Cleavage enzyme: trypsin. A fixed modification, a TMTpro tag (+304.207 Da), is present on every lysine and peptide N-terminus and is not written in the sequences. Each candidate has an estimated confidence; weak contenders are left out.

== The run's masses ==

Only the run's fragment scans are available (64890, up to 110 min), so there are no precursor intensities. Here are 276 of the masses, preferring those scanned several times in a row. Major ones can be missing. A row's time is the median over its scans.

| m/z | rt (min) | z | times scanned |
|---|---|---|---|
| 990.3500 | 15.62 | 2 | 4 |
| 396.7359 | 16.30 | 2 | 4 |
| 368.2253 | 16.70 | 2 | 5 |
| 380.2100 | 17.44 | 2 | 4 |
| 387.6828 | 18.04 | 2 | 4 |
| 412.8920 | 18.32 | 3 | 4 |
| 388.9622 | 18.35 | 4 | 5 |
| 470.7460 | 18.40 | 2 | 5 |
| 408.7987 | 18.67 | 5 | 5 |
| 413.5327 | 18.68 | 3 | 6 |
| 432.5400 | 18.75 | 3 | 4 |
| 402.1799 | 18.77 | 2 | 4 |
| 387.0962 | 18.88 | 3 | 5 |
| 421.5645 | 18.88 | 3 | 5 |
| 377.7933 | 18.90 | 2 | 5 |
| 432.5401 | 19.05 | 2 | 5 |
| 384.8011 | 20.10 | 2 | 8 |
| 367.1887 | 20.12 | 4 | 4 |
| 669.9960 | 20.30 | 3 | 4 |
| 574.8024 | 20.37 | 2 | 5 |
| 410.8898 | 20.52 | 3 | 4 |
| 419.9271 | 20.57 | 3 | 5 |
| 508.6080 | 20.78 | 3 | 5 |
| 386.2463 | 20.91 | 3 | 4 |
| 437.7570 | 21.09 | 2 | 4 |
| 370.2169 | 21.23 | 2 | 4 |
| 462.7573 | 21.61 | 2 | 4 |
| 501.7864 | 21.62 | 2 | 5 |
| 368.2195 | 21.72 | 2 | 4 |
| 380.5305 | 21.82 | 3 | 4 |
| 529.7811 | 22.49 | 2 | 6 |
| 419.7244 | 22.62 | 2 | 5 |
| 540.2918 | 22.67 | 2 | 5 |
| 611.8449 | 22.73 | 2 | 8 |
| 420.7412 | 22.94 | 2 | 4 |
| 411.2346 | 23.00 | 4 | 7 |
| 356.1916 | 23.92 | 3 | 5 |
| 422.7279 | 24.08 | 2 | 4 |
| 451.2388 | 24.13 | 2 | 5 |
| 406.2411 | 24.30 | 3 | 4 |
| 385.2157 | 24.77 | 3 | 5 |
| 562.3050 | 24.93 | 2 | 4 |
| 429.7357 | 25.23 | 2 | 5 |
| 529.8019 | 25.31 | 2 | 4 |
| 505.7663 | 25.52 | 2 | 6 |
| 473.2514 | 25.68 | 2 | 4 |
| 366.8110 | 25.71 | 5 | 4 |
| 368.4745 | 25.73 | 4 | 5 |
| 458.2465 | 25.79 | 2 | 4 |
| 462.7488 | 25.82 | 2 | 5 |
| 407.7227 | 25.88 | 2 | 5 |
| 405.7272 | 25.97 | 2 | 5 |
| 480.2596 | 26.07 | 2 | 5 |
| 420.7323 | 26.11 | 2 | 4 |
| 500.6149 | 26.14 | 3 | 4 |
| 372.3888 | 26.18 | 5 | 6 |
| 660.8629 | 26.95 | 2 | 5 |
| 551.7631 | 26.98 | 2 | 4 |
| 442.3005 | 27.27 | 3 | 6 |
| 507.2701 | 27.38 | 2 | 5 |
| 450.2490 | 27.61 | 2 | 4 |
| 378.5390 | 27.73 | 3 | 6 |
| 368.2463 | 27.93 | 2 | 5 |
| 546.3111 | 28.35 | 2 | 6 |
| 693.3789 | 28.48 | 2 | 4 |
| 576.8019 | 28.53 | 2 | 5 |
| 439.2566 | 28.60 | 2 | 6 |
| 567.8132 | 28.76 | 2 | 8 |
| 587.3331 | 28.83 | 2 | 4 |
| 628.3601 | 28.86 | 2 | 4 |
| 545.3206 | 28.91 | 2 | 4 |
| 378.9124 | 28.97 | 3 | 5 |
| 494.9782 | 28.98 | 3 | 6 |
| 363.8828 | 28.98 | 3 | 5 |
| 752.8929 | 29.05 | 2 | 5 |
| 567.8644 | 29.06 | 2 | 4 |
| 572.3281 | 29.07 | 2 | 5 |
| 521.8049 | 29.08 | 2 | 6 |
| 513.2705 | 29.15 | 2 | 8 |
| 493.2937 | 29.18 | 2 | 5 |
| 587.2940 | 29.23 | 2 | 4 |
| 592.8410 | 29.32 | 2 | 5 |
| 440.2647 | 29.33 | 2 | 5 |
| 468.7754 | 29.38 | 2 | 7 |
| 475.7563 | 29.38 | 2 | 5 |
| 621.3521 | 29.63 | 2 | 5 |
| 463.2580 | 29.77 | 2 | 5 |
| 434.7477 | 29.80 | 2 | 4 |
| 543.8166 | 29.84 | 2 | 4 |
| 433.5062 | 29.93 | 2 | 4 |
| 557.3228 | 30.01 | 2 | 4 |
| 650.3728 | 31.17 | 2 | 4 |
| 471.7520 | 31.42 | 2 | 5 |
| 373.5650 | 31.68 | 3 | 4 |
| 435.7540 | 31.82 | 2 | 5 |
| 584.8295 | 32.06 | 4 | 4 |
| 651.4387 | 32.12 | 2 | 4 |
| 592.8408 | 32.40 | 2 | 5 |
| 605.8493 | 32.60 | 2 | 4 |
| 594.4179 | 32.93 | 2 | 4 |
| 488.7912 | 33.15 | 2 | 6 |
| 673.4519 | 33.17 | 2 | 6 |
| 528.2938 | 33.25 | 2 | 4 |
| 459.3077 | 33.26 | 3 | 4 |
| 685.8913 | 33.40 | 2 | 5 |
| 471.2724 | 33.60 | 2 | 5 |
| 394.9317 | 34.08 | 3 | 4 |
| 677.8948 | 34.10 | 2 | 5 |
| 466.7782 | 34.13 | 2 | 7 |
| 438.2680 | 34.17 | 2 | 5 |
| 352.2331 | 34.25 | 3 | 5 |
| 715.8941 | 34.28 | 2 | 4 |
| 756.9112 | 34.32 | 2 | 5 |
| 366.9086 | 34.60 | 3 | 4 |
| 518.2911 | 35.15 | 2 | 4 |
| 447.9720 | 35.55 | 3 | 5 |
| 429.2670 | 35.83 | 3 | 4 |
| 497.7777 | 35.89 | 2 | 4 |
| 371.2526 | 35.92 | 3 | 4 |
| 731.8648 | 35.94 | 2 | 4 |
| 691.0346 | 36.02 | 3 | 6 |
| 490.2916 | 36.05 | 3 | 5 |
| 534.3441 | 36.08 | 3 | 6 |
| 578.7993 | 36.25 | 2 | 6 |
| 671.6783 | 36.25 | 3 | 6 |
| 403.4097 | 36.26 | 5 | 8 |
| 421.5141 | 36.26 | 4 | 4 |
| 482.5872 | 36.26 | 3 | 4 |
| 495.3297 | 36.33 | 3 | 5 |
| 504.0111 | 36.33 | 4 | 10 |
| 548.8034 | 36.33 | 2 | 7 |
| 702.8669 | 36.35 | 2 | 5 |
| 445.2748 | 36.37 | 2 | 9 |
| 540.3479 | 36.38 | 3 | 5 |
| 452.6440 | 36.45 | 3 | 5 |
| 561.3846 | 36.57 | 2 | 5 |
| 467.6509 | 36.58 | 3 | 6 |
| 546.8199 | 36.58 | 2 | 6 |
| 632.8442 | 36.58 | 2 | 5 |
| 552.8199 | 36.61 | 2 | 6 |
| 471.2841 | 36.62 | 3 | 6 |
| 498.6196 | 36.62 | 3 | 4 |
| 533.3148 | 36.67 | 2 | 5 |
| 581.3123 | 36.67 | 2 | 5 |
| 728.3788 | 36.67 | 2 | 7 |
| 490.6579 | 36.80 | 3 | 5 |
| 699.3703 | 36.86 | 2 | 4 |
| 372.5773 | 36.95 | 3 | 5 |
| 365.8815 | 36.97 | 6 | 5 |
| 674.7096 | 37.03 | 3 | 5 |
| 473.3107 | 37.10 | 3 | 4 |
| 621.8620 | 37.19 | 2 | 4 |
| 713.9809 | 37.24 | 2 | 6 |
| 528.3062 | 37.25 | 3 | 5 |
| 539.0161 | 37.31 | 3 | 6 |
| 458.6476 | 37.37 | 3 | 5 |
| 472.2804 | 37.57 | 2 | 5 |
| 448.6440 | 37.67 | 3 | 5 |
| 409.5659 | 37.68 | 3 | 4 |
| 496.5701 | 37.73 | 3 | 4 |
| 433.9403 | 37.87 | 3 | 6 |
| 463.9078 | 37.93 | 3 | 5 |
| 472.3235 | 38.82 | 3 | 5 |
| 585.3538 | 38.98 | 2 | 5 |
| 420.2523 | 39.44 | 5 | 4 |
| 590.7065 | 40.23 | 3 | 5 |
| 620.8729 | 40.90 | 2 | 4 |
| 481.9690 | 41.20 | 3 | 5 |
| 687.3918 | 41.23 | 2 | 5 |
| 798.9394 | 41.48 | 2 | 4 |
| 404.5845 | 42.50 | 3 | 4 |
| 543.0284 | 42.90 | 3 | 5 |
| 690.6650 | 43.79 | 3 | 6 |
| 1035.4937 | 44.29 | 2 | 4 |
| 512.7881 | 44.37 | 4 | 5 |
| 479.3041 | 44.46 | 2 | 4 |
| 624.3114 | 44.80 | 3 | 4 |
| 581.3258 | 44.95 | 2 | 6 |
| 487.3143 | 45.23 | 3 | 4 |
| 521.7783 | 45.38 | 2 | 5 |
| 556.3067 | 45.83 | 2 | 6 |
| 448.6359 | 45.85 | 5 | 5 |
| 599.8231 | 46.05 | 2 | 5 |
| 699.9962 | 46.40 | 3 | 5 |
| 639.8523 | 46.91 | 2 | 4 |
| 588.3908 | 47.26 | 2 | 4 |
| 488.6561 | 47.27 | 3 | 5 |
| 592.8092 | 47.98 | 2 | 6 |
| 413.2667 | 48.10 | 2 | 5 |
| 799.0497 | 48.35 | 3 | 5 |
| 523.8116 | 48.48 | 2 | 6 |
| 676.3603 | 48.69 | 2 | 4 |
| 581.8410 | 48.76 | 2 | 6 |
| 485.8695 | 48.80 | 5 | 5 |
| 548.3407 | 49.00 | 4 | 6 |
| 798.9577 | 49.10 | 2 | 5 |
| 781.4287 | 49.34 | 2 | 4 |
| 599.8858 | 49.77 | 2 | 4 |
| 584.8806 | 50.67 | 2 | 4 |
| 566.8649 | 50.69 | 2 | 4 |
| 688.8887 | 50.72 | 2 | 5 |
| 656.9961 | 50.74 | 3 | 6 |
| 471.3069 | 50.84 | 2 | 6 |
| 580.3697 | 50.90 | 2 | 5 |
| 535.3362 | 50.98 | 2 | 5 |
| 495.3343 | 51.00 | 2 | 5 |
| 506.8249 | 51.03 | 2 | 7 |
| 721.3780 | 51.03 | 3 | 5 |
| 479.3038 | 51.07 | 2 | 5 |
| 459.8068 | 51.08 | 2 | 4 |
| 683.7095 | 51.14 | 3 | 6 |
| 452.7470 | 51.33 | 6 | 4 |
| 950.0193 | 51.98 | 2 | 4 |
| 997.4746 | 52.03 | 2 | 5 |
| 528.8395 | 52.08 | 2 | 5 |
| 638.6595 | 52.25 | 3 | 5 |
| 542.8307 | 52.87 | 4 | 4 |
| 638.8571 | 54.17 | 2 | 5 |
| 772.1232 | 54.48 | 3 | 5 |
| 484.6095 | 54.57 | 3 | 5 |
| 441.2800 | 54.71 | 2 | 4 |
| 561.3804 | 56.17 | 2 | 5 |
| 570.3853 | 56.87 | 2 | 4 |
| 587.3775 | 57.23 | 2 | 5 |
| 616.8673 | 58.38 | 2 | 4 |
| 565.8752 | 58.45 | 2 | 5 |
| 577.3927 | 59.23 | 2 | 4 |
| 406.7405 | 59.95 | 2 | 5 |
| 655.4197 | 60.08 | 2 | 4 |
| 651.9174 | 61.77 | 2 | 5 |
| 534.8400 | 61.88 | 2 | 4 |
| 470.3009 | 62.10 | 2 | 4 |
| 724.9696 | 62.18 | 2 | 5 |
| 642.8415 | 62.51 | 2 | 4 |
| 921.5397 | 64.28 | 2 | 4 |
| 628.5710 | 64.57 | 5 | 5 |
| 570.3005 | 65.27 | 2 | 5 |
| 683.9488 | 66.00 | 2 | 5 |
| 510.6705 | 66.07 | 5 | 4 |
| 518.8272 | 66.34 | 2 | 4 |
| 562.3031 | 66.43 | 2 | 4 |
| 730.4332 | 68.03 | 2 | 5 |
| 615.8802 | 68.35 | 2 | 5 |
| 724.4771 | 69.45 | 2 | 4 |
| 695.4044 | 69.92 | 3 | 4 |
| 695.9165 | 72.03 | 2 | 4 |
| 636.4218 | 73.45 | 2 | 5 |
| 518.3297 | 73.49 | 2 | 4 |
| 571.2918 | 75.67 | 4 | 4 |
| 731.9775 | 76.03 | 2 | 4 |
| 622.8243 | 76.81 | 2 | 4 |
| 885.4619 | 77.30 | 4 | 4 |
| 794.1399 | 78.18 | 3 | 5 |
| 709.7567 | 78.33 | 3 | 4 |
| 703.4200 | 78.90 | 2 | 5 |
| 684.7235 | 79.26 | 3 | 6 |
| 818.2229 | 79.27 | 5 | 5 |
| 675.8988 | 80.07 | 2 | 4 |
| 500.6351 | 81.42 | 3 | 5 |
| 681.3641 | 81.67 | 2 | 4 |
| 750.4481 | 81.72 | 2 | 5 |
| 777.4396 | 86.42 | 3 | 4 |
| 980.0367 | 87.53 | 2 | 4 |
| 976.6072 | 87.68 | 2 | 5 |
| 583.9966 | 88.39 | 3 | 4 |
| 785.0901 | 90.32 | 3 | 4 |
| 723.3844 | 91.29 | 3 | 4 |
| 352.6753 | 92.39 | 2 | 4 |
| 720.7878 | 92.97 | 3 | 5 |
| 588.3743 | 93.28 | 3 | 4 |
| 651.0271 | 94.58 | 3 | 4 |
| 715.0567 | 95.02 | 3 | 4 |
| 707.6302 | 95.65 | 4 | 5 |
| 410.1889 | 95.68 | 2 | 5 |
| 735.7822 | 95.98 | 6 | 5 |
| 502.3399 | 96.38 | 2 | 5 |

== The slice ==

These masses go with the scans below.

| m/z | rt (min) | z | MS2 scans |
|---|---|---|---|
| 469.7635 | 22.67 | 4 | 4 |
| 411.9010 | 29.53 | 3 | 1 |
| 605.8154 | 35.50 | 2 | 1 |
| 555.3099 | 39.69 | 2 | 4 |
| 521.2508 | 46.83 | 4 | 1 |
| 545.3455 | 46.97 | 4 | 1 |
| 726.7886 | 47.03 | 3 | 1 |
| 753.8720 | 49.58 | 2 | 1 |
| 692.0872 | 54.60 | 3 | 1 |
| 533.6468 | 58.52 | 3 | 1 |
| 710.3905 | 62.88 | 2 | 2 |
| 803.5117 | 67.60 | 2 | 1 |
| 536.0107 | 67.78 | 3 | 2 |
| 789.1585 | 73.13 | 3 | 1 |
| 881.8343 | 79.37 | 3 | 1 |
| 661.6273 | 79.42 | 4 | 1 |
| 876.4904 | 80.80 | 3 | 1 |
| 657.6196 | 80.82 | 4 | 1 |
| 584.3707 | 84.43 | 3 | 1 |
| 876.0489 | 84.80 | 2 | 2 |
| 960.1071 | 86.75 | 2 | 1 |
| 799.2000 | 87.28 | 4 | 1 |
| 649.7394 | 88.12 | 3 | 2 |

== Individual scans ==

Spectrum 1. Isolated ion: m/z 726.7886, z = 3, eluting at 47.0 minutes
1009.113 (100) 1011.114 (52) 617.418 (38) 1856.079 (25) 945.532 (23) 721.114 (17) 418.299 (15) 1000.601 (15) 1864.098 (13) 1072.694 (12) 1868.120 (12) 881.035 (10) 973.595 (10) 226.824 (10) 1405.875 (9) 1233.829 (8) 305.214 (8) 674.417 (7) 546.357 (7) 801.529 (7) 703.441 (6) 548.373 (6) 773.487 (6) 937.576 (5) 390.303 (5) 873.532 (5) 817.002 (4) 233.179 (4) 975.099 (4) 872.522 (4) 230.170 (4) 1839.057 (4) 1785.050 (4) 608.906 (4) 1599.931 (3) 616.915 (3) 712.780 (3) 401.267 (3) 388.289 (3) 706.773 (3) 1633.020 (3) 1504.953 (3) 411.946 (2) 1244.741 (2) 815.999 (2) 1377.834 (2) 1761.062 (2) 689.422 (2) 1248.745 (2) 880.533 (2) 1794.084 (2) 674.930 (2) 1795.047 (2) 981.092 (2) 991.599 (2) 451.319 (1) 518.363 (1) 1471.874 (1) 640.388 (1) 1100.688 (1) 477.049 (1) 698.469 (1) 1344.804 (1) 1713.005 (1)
Top candidate: LQQVGDKPRPK
Certainty: 99%
Not ruled out: nothing close
Peak assignments: y(5) 2+ (617.418), b(6) (945.532), prec-NH3 3+ (721.114), b(1) (418.299), y(10) 2+ (881.035), y(7) (1405.875), y(5) (1233.829), tag ion (305.214), b(3) (674.417), b(2) (546.357), y(4) (801.529), y(7) 2+ (703.441), y(2) (548.373), b(4) (773.487), a(1) (390.303), y(9) 2+ (817.002), y(10)-NH3 2+ (872.522), y(5)-NH3 2+ (608.906), y(4) 2+ (401.267), y(8) (1504.953), b(9) 2+ (815.999), b(7) (1377.834), y(10) (1761.062), b(7) 2+ (689.422), y(6) 2+ (674.930), y(1) (451.319), a(2) (518.363)

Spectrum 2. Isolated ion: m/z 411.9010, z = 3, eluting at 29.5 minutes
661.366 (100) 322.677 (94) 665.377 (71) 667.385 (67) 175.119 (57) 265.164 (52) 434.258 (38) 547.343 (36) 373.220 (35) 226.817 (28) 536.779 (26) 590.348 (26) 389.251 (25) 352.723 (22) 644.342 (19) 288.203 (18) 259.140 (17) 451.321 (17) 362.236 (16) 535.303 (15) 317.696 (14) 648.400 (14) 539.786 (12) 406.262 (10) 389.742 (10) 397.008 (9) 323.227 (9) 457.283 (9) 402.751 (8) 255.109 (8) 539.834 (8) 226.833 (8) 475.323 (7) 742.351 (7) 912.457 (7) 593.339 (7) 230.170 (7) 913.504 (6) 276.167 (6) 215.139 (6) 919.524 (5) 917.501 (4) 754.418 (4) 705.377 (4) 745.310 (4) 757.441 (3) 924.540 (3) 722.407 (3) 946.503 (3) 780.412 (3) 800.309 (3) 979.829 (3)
Top candidate: GLDDRPTR
Certainty: 99%
Not ruled out: nothing close
Peak assignments: y(5) 2+ (322.677), y(1) (175.119), y(4) 2+ (265.164), y(3) (373.220), b(3) (590.348), y(5) (644.342), y(2)-NH3 (259.140), b(1) (362.236), b(2) (475.323), y(6)-NH3 (742.351), y(2) (276.167), b(4) (705.377)

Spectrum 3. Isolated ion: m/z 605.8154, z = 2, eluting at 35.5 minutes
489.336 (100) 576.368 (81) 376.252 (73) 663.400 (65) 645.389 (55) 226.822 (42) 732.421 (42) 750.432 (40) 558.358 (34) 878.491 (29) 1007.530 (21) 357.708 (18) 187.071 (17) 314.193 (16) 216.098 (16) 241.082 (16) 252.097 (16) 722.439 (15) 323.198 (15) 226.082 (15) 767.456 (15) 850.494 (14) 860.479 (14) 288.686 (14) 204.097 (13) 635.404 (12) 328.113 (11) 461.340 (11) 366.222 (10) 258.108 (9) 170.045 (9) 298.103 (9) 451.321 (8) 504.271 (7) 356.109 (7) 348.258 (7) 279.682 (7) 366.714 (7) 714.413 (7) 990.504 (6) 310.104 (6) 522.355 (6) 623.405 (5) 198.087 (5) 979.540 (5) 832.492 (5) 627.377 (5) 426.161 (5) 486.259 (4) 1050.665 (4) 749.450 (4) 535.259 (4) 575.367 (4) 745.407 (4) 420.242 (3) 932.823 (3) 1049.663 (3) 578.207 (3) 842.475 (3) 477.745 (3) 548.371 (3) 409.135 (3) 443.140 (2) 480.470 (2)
Top candidate: AISSSQENA
Certainty: 99%
Not ruled out: nothing close
Peak assignments: b(2) (489.336), b(3) (576.368), b(1) (376.252), b(4) (663.400), b(4)-H2O (645.389), b(5)-H2O (732.421), b(5) (750.432), b(3)-H2O (558.358), b(6) (878.491), b(7) (1007.530), y(2)-NH3 (187.071), int. SQ (216.098), a(5) (722.439), a(6) (850.494), b(6)-H2O (860.479), y(2) (204.097), a(4) (635.404), a(2) (461.340), int. QE (258.108), a(1) (348.258), b(7)-NH3 (990.504), int. SQ-H2O (198.087), a(7) (979.540), a(3) (548.371)

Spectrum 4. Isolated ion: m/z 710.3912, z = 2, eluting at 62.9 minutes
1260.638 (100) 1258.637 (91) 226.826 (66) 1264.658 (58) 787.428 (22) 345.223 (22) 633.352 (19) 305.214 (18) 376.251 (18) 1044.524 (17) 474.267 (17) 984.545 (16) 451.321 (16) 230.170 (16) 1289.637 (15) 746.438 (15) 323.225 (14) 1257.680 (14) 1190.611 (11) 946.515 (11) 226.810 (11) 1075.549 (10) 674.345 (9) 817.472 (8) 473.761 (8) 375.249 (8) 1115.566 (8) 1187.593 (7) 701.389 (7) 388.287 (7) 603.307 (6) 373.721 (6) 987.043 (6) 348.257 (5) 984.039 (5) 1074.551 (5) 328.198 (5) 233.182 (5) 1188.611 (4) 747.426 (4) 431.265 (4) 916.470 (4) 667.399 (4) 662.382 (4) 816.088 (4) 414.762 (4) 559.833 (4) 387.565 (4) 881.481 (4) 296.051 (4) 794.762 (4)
Top candidate: AQELAEELGR
Certainty: 99%
Not ruled out: nothing close
Peak assignments: y(7) (787.428), y(3) (345.223), b(3) (633.352), tag ion (305.214), b(1) (376.251), y(9) (1044.524), y(4) (474.267), b(4) (746.438), b(6) (946.515), b(7) (1075.549), y(6) (674.345), b(5) (817.472), prec-H2O 2+ (701.389), y(5) (603.307), a(1) (348.257), y(3)-NH3 (328.198), y(8) (916.470)

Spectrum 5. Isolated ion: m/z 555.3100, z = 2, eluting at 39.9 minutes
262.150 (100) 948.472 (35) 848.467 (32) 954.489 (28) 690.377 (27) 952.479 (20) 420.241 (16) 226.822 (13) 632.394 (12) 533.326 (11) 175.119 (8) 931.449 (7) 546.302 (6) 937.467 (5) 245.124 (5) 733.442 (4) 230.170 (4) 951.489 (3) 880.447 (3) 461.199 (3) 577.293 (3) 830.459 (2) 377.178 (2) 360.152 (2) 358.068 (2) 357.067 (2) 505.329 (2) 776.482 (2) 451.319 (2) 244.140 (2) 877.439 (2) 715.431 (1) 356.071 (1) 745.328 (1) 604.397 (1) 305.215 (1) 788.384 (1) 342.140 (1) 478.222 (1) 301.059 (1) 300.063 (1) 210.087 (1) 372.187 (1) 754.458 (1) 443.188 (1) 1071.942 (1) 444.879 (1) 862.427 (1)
Top candidate: DIVTDSR
Certainty: 99%
Not ruled out: nothing close
Peak assignments: y(2) (262.150), b(5) (848.467), y(6) (690.377), b(1) (420.241), b(3) (632.394), b(2) (533.326), y(1) (175.119), prec-H2O 2+ (546.302), y(2)-NH3 (245.124), b(4) (733.442), y(4)-NH3 (461.199), y(5) (577.293), b(5)-H2O (830.459), y(3) (377.178), y(3)-NH3 (360.152), a(2) (505.329), y(2)-H2O (244.140), b(4)-H2O (715.431), a(3) (604.397), tag ion (305.215), y(4) (478.222)

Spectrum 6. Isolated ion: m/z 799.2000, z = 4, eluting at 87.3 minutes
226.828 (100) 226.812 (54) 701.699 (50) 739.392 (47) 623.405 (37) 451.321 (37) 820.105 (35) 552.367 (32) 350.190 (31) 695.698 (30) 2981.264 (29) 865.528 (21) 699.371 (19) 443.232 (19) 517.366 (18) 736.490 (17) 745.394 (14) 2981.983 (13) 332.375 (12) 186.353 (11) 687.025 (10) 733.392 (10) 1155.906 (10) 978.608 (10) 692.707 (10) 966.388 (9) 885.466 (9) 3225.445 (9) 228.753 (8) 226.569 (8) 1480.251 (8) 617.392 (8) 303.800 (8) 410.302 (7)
Top candidate: EQHWPDKTGWTQLIELATK
Certainty: 99%
Not ruled out: nothing close
Peak assignments: b(12) 3+ (701.699), b(13) 3+ (739.392), y(3) (623.405), y(1) (451.321), b(15) 3+ (820.105), y(2) (552.367), b(3) 2+ (350.190), y(5) (865.528), b(3) (699.371), b(4) 2+ (443.232), y(4) (736.490), y(6) (978.608), b(4) (885.466)

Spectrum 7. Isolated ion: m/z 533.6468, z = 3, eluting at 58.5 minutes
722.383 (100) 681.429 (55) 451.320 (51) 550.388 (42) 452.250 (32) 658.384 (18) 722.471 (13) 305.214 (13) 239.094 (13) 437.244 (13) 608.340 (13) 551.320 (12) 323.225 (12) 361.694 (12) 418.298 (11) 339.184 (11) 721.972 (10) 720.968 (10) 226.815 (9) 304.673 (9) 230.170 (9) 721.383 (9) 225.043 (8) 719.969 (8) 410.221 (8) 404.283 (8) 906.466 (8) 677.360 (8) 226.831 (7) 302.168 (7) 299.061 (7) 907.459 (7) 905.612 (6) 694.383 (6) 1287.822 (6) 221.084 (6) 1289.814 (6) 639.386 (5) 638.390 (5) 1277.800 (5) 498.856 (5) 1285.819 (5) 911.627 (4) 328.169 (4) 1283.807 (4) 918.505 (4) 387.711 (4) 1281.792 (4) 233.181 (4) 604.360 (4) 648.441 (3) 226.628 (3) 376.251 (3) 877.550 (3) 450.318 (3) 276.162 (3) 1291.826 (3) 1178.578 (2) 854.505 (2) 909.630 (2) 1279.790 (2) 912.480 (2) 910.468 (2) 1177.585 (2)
Top candidate: M(ox)VGNPVMVK
Certainty: 99%
Not ruled out: nothing close
Peak assignments: b(4) (722.383), y(3) (681.429), y(1) (451.320), y(2) (550.388), b(1) (452.250), b(4)-CH4SO (658.384), tag ion (305.214), b(3) (608.340), b(2) (551.320), a(4) (694.383), int. PVM (328.169), b(6) (918.505), y(5) (877.550), b(6)-CH4SO (854.505)

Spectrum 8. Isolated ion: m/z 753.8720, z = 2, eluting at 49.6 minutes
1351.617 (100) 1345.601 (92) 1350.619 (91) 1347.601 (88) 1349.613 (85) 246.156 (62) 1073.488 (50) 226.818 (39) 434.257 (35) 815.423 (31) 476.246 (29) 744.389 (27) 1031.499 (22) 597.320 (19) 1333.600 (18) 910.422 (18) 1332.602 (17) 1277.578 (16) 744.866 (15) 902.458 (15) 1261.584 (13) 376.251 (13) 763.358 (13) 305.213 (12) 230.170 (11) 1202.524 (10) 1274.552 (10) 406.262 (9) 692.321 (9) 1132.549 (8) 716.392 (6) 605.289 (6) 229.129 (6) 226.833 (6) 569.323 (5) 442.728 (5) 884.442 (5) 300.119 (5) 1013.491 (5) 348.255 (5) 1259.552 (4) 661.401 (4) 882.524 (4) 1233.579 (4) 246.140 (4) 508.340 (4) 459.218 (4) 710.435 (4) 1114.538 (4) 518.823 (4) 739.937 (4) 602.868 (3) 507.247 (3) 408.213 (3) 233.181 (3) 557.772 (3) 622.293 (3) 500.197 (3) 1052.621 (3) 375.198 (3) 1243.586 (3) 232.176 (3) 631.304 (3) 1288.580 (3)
Top candidate: EYFASETEAR
Certainty: 99%
Not ruled out: nothing close
Peak assignments: y(2) (246.156), y(9) (1073.488), b(1) (434.257), b(4) (815.423), y(4) (476.246), b(3) (744.389), b(6) (1031.499), b(2) (597.320), y(8) (910.422), prec-H2O 2+ (744.866), b(5) (902.458), b(8) (1261.584), y(7) (763.358), tag ion (305.213), a(1) (406.262), y(6) (692.321), b(7) (1132.549), a(3) (716.392), y(5) (605.289), y(2)-NH3 (229.129), a(2) (569.323), b(5)-H2O (884.442), b(6)-H2O (1013.491), y(4)-NH3 (459.218), b(7)-H2O (1114.538), y(3) (375.198), b(8)-H2O (1243.586)

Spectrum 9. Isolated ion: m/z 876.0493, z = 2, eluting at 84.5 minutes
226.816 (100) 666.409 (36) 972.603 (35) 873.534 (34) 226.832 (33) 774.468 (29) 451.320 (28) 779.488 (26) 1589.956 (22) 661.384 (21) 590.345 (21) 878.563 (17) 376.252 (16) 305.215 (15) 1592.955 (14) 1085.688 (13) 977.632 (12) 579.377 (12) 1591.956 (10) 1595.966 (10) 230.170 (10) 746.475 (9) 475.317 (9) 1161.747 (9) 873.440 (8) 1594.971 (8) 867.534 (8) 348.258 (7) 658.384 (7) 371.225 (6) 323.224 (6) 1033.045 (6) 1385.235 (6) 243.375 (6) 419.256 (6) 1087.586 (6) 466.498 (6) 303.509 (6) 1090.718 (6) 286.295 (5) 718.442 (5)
Top candidate: AVDALVVLSQK
Certainty: 99%
Not ruled out: nothing close
Peak assignments: y(3) (666.409), b(7) (972.603), b(6) (873.534), b(5) (774.468), y(1) (451.320), y(4) (779.488), b(4) (661.384), b(3) (590.345), y(5) (878.563), b(1) (376.252), tag ion (305.215), b(8) (1085.688), y(6) (977.632), y(2) (579.377), a(5) (746.475), b(2) (475.317), y(8) (1161.747), prec-NH3 2+ (867.534), a(1) (348.258), y(7) (1090.718)

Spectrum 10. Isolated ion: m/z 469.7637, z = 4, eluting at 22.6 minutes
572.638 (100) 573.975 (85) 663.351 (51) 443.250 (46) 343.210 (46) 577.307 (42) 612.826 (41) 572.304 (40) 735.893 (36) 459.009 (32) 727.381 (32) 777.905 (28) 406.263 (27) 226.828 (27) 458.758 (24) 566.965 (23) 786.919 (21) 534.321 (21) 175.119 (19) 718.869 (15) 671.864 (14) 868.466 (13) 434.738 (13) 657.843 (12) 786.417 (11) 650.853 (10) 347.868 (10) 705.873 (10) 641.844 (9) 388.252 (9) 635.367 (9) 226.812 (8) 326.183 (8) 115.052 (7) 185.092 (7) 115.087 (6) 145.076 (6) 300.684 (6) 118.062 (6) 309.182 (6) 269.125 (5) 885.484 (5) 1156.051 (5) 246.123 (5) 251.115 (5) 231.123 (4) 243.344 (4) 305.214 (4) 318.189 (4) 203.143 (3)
Top candidate: TQTAERPSTTRPAR
Certainty: 99%
Not ruled out: nothing close
Peak assignments: y(12)-NH3 2+ (663.351), y(8) 2+ (443.250), y(3) (343.210), y(10)-NH3 2+ (577.307), y(11)-NH3 2+ (612.826), y(13) 2+ (735.893), y(13)-NH3 2+ (727.381), b(1) (406.263), b(2) (534.321), y(1) (175.119), y(12) 2+ (671.864), y(8)-NH3 (868.466), y(8)-NH3 2+ (434.738), y(9) 3+ (347.868), b(3) (635.367), y(3)-NH3 (326.183), int. PS (185.092), y(5) 2+ (300.684), y(8) (885.484), tag ion (305.214)

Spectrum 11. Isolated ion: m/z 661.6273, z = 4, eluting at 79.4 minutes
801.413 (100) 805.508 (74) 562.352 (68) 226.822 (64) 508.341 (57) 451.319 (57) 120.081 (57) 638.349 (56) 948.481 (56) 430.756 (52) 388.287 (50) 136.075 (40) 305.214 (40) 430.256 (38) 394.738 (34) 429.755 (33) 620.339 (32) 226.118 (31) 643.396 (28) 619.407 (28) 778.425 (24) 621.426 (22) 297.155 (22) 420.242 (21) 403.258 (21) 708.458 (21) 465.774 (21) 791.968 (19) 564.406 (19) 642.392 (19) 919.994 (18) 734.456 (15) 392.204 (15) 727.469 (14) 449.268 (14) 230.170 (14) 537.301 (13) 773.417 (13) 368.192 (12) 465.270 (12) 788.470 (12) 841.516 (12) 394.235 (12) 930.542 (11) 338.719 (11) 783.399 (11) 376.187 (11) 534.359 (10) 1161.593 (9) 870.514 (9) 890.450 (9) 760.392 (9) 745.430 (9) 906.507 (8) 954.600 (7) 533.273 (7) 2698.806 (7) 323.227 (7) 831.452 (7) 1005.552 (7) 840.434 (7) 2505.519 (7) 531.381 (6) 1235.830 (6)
Top candidate: MTTYFLDTEKPSLGK
Certainty: 99%
Not ruled out: nothing close
Peak assignments: b(4) (801.413), y(5) (805.508), int. EK (562.352), y(2) (508.341), y(1) (451.319), immonium F (120.081), b(3) (638.349), b(5) (948.481), immonium Y (136.075), tag ion (305.214), b(3)-H2O (620.339), y(6) 2+ (619.407), int. DTEK (778.425), y(3) (621.426), y(5) 2+ (403.258), y(4) (708.458), y(9) 2+ (791.968), b(10) 2+ (919.994), y(8) 2+ (734.456), b(2) (537.301), a(4) (773.417), b(4)-H2O (783.399), int. FLD (376.187), int. EK-CO (534.359)

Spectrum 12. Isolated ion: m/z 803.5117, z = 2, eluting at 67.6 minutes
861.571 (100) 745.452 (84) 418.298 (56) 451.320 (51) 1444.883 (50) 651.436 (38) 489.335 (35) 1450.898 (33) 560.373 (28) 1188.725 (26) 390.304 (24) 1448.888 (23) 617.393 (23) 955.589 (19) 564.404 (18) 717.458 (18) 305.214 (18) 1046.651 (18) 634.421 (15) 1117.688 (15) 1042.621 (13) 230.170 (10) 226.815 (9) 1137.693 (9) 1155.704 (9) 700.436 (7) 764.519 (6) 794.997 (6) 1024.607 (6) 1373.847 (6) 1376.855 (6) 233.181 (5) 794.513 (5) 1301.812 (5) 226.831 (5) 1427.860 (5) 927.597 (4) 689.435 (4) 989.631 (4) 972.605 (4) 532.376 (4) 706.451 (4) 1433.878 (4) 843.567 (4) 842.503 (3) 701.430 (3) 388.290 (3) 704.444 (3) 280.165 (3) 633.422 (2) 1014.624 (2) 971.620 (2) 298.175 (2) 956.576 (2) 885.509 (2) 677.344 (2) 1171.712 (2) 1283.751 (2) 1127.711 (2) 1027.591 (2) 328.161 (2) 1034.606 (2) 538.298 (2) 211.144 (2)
Top candidate: IAAGQPLSIK
Certainty: 99%
Not ruled out: nothing close
Peak assignments: y(5) (861.571), b(5) (745.452), b(1) (418.298), y(1) (451.320), y(3) (651.436), b(2) (489.335), b(3) (560.373), y(9) (1188.725), a(1) (390.304), b(4) (617.393), b(7) (955.589), y(2) (564.404), a(5) (717.458), tag ion (305.214), y(7) (1046.651), y(8) (1117.688), b(8) (1042.621), b(9)-H2O (1137.693), b(9) (1155.704), y(4) (764.519), prec-NH3 2+ (794.997), b(8)-H2O (1024.607), prec-H2O 2+ (794.513), a(7) (927.597), y(6) (989.631), y(6)-NH3 (972.605), a(3) (532.376), y(5)-H2O (843.567), b(6) (842.503), int. PLS-H2O (280.165), y(3)-H2O (633.422), a(8) (1014.624), y(6)-H2O (971.620), int. PLS (298.175), a(9) (1127.711), int. AAGQ (328.161), int. PL (211.144)

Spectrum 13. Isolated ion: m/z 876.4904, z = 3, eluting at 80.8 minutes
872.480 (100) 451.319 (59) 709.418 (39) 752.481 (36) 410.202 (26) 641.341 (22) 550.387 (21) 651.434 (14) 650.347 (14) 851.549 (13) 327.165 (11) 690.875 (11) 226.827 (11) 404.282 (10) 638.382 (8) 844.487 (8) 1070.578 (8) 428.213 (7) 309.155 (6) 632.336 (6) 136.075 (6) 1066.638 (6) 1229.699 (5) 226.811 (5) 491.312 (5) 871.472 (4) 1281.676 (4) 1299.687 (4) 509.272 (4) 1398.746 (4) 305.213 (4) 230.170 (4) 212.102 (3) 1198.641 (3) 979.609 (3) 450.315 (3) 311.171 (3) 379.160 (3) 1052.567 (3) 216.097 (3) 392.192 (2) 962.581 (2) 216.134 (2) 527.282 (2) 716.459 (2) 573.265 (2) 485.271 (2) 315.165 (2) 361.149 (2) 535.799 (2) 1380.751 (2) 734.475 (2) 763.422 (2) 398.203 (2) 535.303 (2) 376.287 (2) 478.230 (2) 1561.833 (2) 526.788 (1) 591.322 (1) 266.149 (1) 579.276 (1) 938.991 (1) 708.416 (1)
Top candidate: VSFAYPTQTVYSQVTTVK
Certainty: 99%
Not ruled out: nothing close
Peak assignments: b(5) (872.480), y(1) (451.319), b(4) (709.418), y(4) (752.481), y(2) (550.387), y(3) (651.434), y(5) (851.549), int. PTQ (327.165), b(1) (404.282), b(3) (638.382), a(5) (844.487), b(7) (1070.578), int. PTQT (428.213), int. PTQ-H2O (309.155), immonium Y (136.075), y(7) (1066.638), y(8) (1229.699), b(2) (491.312), b(9)-H2O (1281.676), b(9) (1299.687), b(10) (1398.746), tag ion (305.213), b(8) (1198.641), y(6) (979.609), int. YSQ (379.160), b(7)-H2O (1052.567), int. SQ (216.097), y(6)-NH3 (962.581), int. PTQTV (527.282), int. SQV (315.165), int. YSQ-H2O (361.149), b(10)-H2O (1380.751), y(4)-H2O (734.475), a(1) (376.287), int. VYSQ (478.230)

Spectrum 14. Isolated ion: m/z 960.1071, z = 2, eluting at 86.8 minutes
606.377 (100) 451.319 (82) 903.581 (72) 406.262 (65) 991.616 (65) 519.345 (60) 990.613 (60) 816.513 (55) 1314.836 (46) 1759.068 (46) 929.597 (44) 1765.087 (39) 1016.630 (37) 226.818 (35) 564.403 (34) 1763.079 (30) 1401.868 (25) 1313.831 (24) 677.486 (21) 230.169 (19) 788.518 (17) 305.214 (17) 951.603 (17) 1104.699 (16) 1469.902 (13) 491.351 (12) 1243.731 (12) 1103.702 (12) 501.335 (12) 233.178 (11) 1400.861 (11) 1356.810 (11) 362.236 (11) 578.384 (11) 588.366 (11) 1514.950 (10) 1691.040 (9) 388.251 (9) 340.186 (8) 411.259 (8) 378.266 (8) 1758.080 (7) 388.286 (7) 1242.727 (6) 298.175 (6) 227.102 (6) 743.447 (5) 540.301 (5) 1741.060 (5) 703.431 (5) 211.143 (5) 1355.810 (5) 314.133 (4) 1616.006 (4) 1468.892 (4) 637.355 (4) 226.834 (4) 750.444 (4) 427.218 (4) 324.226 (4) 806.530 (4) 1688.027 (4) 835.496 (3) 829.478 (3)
Top candidate: TISPLISPELLK
Certainty: 99%
Not ruled out: nothing close
Peak assignments: b(3) (606.377), y(1) (451.319), y(5) (903.581), b(1) (406.262), y(6) 13C (991.616), b(2) (519.345), y(6) (990.613), b(5) (816.513), b(6) (929.597), b(7) (1016.630), y(2) (564.403), y(9) (1313.831), y(3) (677.486), y(4)-H2O (788.518), tag ion (305.214), y(7) 13C (1104.699), a(2) (491.351), y(7) (1103.702), b(2)-H2O (501.335), y(10) (1400.861), a(3) (578.384), b(3)-H2O (588.366), int. PEL (340.186), int. ISPL (411.259), a(1) (378.266), b(9) (1242.727), int. ISP (298.175), int. PE (227.102), b(4) (703.431), int. PL (211.143), b(10) (1355.810), int. SPE (314.133), b(11) (1468.892), int. PLISPE (637.355), int. ISPE (427.218), int. PLI (324.226), y(4) (806.530)

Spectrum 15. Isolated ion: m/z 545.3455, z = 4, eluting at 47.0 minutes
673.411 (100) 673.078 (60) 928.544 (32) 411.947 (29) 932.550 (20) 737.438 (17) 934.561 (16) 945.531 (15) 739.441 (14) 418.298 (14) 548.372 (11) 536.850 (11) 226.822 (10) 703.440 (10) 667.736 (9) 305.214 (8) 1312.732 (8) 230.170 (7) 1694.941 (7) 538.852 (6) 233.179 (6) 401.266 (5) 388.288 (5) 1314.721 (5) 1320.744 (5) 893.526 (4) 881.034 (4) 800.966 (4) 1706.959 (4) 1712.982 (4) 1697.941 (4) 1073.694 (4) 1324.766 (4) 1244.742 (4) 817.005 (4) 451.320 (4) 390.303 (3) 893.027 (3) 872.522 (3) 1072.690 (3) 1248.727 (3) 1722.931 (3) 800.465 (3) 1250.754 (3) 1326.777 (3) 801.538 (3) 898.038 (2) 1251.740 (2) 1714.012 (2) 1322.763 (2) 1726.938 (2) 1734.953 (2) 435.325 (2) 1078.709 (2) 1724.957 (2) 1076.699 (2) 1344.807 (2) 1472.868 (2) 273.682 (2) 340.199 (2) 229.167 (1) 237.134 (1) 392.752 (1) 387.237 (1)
The same neutral mass as scan 1, in a different charge state and at about the same time. The peaks in common include that scan's b(1), b(6), y(1), y(2), y(4) 2+, y(7) 2+, y(9) 2+ and y(10) 2+.
Top candidate: LQQVGDKPRPK
Certainty: 99%
Not ruled out: nothing close
Peak assignments: y(5) 3+ (411.947), b(6) (945.531), b(1) (418.298), y(2) (548.372), y(7) 2+ (703.440), tag ion (305.214), y(4) 2+ (401.266), y(10) 2+ (881.034), y(9) 2+ (817.005), y(1) (451.320), a(1) (390.303), y(10)-NH3 2+ (872.522), y(4)-NH3 2+ (392.752)

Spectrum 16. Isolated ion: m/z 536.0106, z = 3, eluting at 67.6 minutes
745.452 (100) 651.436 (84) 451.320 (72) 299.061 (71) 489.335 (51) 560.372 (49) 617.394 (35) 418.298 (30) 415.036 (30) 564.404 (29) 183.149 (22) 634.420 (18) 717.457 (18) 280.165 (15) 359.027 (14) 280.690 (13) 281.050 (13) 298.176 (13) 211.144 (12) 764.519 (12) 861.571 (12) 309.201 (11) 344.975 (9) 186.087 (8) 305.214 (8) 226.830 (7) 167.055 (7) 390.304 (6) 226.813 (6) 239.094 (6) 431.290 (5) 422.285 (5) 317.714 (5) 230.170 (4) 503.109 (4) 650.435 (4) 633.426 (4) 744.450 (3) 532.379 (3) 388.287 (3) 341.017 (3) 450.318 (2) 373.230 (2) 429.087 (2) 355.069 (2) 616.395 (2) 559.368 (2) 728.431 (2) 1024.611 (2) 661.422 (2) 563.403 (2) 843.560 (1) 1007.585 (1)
Same neutral mass as scan 12, in a different charge state and at about the same time. Shared peaks include that scan's b(3), b(4), b(5), y(1), y(2), y(3), y(4) and y(5).
Top candidate: IAAGQPLSIK
Certainty: 99%
Not ruled out: nothing close
Peak assignments: b(5) (745.452), y(3) (651.436), y(1) (451.320), b(2) (489.335), b(3) (560.372), b(4) (617.394), b(1) (418.298), y(2) (564.404), int. PL-CO (183.149), a(5) (717.457), int. PLS-H2O (280.165), int. PLS (298.176), int. PL (211.144), y(4) (764.519), y(5) (861.571), int. GQ (186.087), tag ion (305.214), a(1) (390.304), y(5) 2+ (431.290), y(5)-H2O 2+ (422.285), y(3)-H2O (633.426), a(3) (532.379), b(5)-NH3 (728.431), b(8)-H2O (1024.611), y(5)-H2O (843.560)

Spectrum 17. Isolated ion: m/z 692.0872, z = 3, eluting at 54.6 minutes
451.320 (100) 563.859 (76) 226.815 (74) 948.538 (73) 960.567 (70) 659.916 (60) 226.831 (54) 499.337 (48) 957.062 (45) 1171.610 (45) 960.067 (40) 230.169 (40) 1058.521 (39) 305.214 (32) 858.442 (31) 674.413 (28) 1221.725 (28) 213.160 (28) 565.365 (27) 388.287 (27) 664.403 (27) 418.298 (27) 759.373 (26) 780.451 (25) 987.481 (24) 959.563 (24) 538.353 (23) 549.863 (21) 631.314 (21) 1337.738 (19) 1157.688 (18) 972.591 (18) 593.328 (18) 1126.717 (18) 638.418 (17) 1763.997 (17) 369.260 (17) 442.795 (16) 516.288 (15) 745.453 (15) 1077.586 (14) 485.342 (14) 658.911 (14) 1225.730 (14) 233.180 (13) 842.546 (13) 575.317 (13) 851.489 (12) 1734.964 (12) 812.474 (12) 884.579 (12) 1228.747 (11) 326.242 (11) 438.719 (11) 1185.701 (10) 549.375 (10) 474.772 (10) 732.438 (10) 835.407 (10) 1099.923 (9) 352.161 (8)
Top candidate: KFIEPASQNK
Certainty: 99%
Not ruled out: nothing close
Peak assignments: y(1) (451.320), b(4) 2+ (563.859), y(6) (948.538), b(3) 2+ (499.337), tag ion (305.214), y(2) (565.365), y(4) (780.451), y(9) (1337.738), b(4) (1126.717), b(1) 2+ (369.260), b(2) 2+ (442.795), y(7) (1077.586), y(5) (851.489), b(9) 2+ (812.474), b(2) (884.579), y(6) 2+ (474.772)

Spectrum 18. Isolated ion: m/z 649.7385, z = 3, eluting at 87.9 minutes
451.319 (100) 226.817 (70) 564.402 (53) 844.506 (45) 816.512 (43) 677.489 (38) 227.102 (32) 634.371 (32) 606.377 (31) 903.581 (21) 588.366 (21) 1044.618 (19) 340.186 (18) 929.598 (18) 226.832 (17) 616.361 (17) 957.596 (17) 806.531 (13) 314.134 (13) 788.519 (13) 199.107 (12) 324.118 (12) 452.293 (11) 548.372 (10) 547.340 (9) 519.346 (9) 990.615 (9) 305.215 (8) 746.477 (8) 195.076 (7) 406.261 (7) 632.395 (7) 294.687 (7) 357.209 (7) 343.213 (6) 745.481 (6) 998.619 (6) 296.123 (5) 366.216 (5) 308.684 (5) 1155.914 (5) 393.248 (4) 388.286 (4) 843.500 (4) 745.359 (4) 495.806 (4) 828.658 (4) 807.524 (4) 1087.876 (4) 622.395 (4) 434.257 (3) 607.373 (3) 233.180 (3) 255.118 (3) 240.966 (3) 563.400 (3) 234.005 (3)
Top candidate: no reliable match

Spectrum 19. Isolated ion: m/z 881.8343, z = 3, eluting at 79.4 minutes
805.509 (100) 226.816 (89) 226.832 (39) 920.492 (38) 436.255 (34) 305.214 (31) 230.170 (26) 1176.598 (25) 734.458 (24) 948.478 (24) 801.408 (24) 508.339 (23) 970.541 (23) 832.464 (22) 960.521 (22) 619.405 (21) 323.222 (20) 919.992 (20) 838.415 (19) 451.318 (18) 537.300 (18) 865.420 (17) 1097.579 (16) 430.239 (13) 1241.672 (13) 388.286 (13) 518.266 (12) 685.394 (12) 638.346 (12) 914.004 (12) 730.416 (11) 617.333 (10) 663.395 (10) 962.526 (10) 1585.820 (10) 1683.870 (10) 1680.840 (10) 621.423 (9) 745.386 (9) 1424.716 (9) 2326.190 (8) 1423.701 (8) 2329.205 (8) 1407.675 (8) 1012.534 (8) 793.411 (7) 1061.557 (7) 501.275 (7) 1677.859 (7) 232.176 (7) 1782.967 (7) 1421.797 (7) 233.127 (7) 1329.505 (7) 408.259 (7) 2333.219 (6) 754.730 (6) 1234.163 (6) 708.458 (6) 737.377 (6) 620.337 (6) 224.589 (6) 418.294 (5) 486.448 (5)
The same neutral mass as scan 11, at another charge and at about the same time. The peaks in common include scan 11's b(10) 2+, y(1), y(2), y(3), y(4), y(5), y(6) 2+ and y(8) 2+.
Top candidate: MTTYFLDTEKPSLGK
Certainty: 99%
Not ruled out: nothing close
Peak assignments: y(5) (805.509), b(10) 2+ 13C (920.492), b(1) (436.255), tag ion (305.214), b(7) (1176.598), y(8) 2+ (734.458), b(5) (948.478), b(4) (801.408), y(2) (508.339), y(6) 2+ (619.405), b(10) 2+ (919.992), y(1) (451.318), b(2) (537.300), b(3) (638.346), int. TEK (663.395), y(3) (621.423), b(6) (1061.557), a(1) (408.259), y(4) (708.458), b(3)-H2O (620.337)

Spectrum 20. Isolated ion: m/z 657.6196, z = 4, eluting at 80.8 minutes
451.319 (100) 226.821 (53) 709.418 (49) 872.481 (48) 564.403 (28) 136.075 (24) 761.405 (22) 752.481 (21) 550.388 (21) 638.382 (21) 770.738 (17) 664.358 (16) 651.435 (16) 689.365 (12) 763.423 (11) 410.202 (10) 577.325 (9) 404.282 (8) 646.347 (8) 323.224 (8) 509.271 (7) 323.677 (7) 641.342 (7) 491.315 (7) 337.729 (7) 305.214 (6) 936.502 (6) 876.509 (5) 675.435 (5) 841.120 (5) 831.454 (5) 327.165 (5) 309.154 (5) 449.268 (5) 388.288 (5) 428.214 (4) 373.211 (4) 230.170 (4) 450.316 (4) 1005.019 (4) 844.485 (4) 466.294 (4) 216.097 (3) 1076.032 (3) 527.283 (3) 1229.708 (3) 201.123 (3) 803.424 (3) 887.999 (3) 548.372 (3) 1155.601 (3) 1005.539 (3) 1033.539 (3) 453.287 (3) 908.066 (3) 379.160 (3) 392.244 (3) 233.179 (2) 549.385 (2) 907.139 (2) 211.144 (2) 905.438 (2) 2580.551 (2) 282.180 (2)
The same neutral mass as scan 13, in a different charge state and at about the same time. The peaks in common include scan 13's b(3), b(4), b(5), y(1), y(2), y(3), y(4) and y(8).
Top candidate: VSFAYPTQTVYSQVTTVK
Certainty: 99%
Not ruled out: nothing close
Peak assignments: y(1) (451.319), b(4) (709.418), b(5) (872.481), immonium Y (136.075), y(4) (752.481), y(2) (550.388), b(3) (638.382), y(3) (651.435), b(1) (404.282), b(2) (491.315), tag ion (305.214), int. PTQ (327.165), int. PTQ-H2O (309.154), int. PTQT (428.214), a(5) (844.485), int. SQ (216.097), int. PTQTV (527.283), y(8) (1229.708), int. TV (201.123), int. YSQ (379.160)

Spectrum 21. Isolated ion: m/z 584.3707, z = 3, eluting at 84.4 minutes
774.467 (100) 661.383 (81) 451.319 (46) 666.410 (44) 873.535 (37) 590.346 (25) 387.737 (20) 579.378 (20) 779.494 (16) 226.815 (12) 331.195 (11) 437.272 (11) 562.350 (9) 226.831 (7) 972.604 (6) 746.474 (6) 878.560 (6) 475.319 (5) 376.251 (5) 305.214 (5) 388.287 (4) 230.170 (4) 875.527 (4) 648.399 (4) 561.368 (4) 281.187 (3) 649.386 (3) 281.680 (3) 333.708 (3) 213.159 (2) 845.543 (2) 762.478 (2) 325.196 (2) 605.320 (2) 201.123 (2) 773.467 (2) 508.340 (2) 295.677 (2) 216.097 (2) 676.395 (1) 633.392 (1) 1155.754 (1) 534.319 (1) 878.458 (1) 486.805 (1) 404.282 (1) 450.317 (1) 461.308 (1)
The same neutral mass as scan 9, at another charge and at about the same time. Shared peaks include scan 9's b(5), b(6), b(7), y(1), y(2), y(3), y(4) and y(5).
Top candidate: AVDALVVLSQK
Certainty: 99%
Not ruled out: nothing close
Peak assignments: b(5) (774.467), b(4) (661.383), y(1) (451.319), y(3) (666.410), b(6) (873.535), b(3) (590.346), y(2) (579.378), y(4) (779.494), a(3) (562.350), b(7) (972.604), a(5) (746.474), y(5) (878.560), b(2) (475.319), b(1) (376.251), tag ion (305.214), y(3)-H2O (648.399), y(2)-H2O (561.368), y(3)-NH3 (649.386), y(2)-NH3 2+ (281.680), y(3) 2+ (333.708), int. LV (213.159), a(6) (845.543), y(3)-NH3 2+ (325.196), int. LS (201.123), int. SQ (216.097), a(4) (633.392)

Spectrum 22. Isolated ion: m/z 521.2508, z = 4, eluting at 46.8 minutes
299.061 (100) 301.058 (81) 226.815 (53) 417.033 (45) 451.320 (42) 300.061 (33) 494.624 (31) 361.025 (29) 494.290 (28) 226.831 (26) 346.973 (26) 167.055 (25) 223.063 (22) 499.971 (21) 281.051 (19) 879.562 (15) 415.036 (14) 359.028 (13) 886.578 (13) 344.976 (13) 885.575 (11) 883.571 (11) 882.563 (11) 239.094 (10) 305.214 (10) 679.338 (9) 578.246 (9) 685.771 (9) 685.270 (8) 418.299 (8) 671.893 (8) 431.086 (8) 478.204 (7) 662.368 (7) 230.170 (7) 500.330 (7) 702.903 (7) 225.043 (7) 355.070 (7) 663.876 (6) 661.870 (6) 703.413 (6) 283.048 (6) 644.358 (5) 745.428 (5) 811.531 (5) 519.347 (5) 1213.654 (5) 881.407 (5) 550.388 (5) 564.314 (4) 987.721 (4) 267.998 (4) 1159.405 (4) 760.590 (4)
Top candidate: no reliable match

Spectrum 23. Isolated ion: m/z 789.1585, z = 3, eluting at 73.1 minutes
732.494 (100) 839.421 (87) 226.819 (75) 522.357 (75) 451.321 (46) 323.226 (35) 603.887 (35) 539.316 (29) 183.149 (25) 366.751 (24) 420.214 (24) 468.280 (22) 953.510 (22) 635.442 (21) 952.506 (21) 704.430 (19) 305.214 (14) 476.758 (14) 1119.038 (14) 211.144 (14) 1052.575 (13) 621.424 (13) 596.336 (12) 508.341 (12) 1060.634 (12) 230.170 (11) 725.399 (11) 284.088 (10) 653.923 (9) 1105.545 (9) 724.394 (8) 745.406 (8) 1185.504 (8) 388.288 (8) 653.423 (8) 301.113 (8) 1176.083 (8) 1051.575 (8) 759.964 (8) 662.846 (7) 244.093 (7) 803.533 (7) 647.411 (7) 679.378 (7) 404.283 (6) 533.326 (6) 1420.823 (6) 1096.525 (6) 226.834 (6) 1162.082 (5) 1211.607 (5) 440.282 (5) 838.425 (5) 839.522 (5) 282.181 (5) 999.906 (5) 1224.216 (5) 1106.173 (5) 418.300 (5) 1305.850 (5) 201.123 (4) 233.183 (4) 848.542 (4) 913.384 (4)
Top candidate: IIKQDVPDNLIGK
Certainty: 90%
Not ruled out: nothing close
Peak assignments: y(1) (451.321), b(5) 2+ (603.887), tag ion (305.214), y(3) (621.424), y(2) (508.341), y(7) (1060.634), b(6) 2+ 13C (653.923), b(6) 2+ (653.423), b(1) (418.300), b(6) (1305.850), y(5) (848.542)

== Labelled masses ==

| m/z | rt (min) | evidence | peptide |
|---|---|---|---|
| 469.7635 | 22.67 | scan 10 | TQTAERPSTTRPAR |
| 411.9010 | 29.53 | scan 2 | GLDDRPTR |
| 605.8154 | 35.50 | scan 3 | AISSSQENA |
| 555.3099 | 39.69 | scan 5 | DIVTDSR |
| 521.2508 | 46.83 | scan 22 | not assigned |
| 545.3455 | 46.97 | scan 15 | LQQVGDKPRPK |
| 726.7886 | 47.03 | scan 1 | LQQVGDKPRPK |
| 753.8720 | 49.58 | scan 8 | EYFASETEAR |
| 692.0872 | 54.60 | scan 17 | KFIEPASQNK |
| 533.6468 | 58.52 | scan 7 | M(ox)VGNPVMVK |
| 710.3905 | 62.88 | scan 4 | AQELAEELGR |
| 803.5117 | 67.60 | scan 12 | IAAGQPLSIK |
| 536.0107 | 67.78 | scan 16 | IAAGQPLSIK |
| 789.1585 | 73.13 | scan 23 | IIKQDVPDNLIGK |
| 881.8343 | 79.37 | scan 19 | MTTYFLDTEKPSLGK |
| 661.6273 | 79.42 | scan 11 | MTTYFLDTEKPSLGK |
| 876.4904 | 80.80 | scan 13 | VSFAYPTQTVYSQVTTVK |
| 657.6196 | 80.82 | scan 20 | VSFAYPTQTVYSQVTTVK |
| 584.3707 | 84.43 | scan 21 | AVDALVVLSQK |
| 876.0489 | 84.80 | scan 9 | AVDALVVLSQK |
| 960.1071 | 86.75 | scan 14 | TISPLISPELLK |
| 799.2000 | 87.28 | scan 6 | EQHWPDKTGWTQLIELATK |
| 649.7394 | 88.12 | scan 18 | not assigned |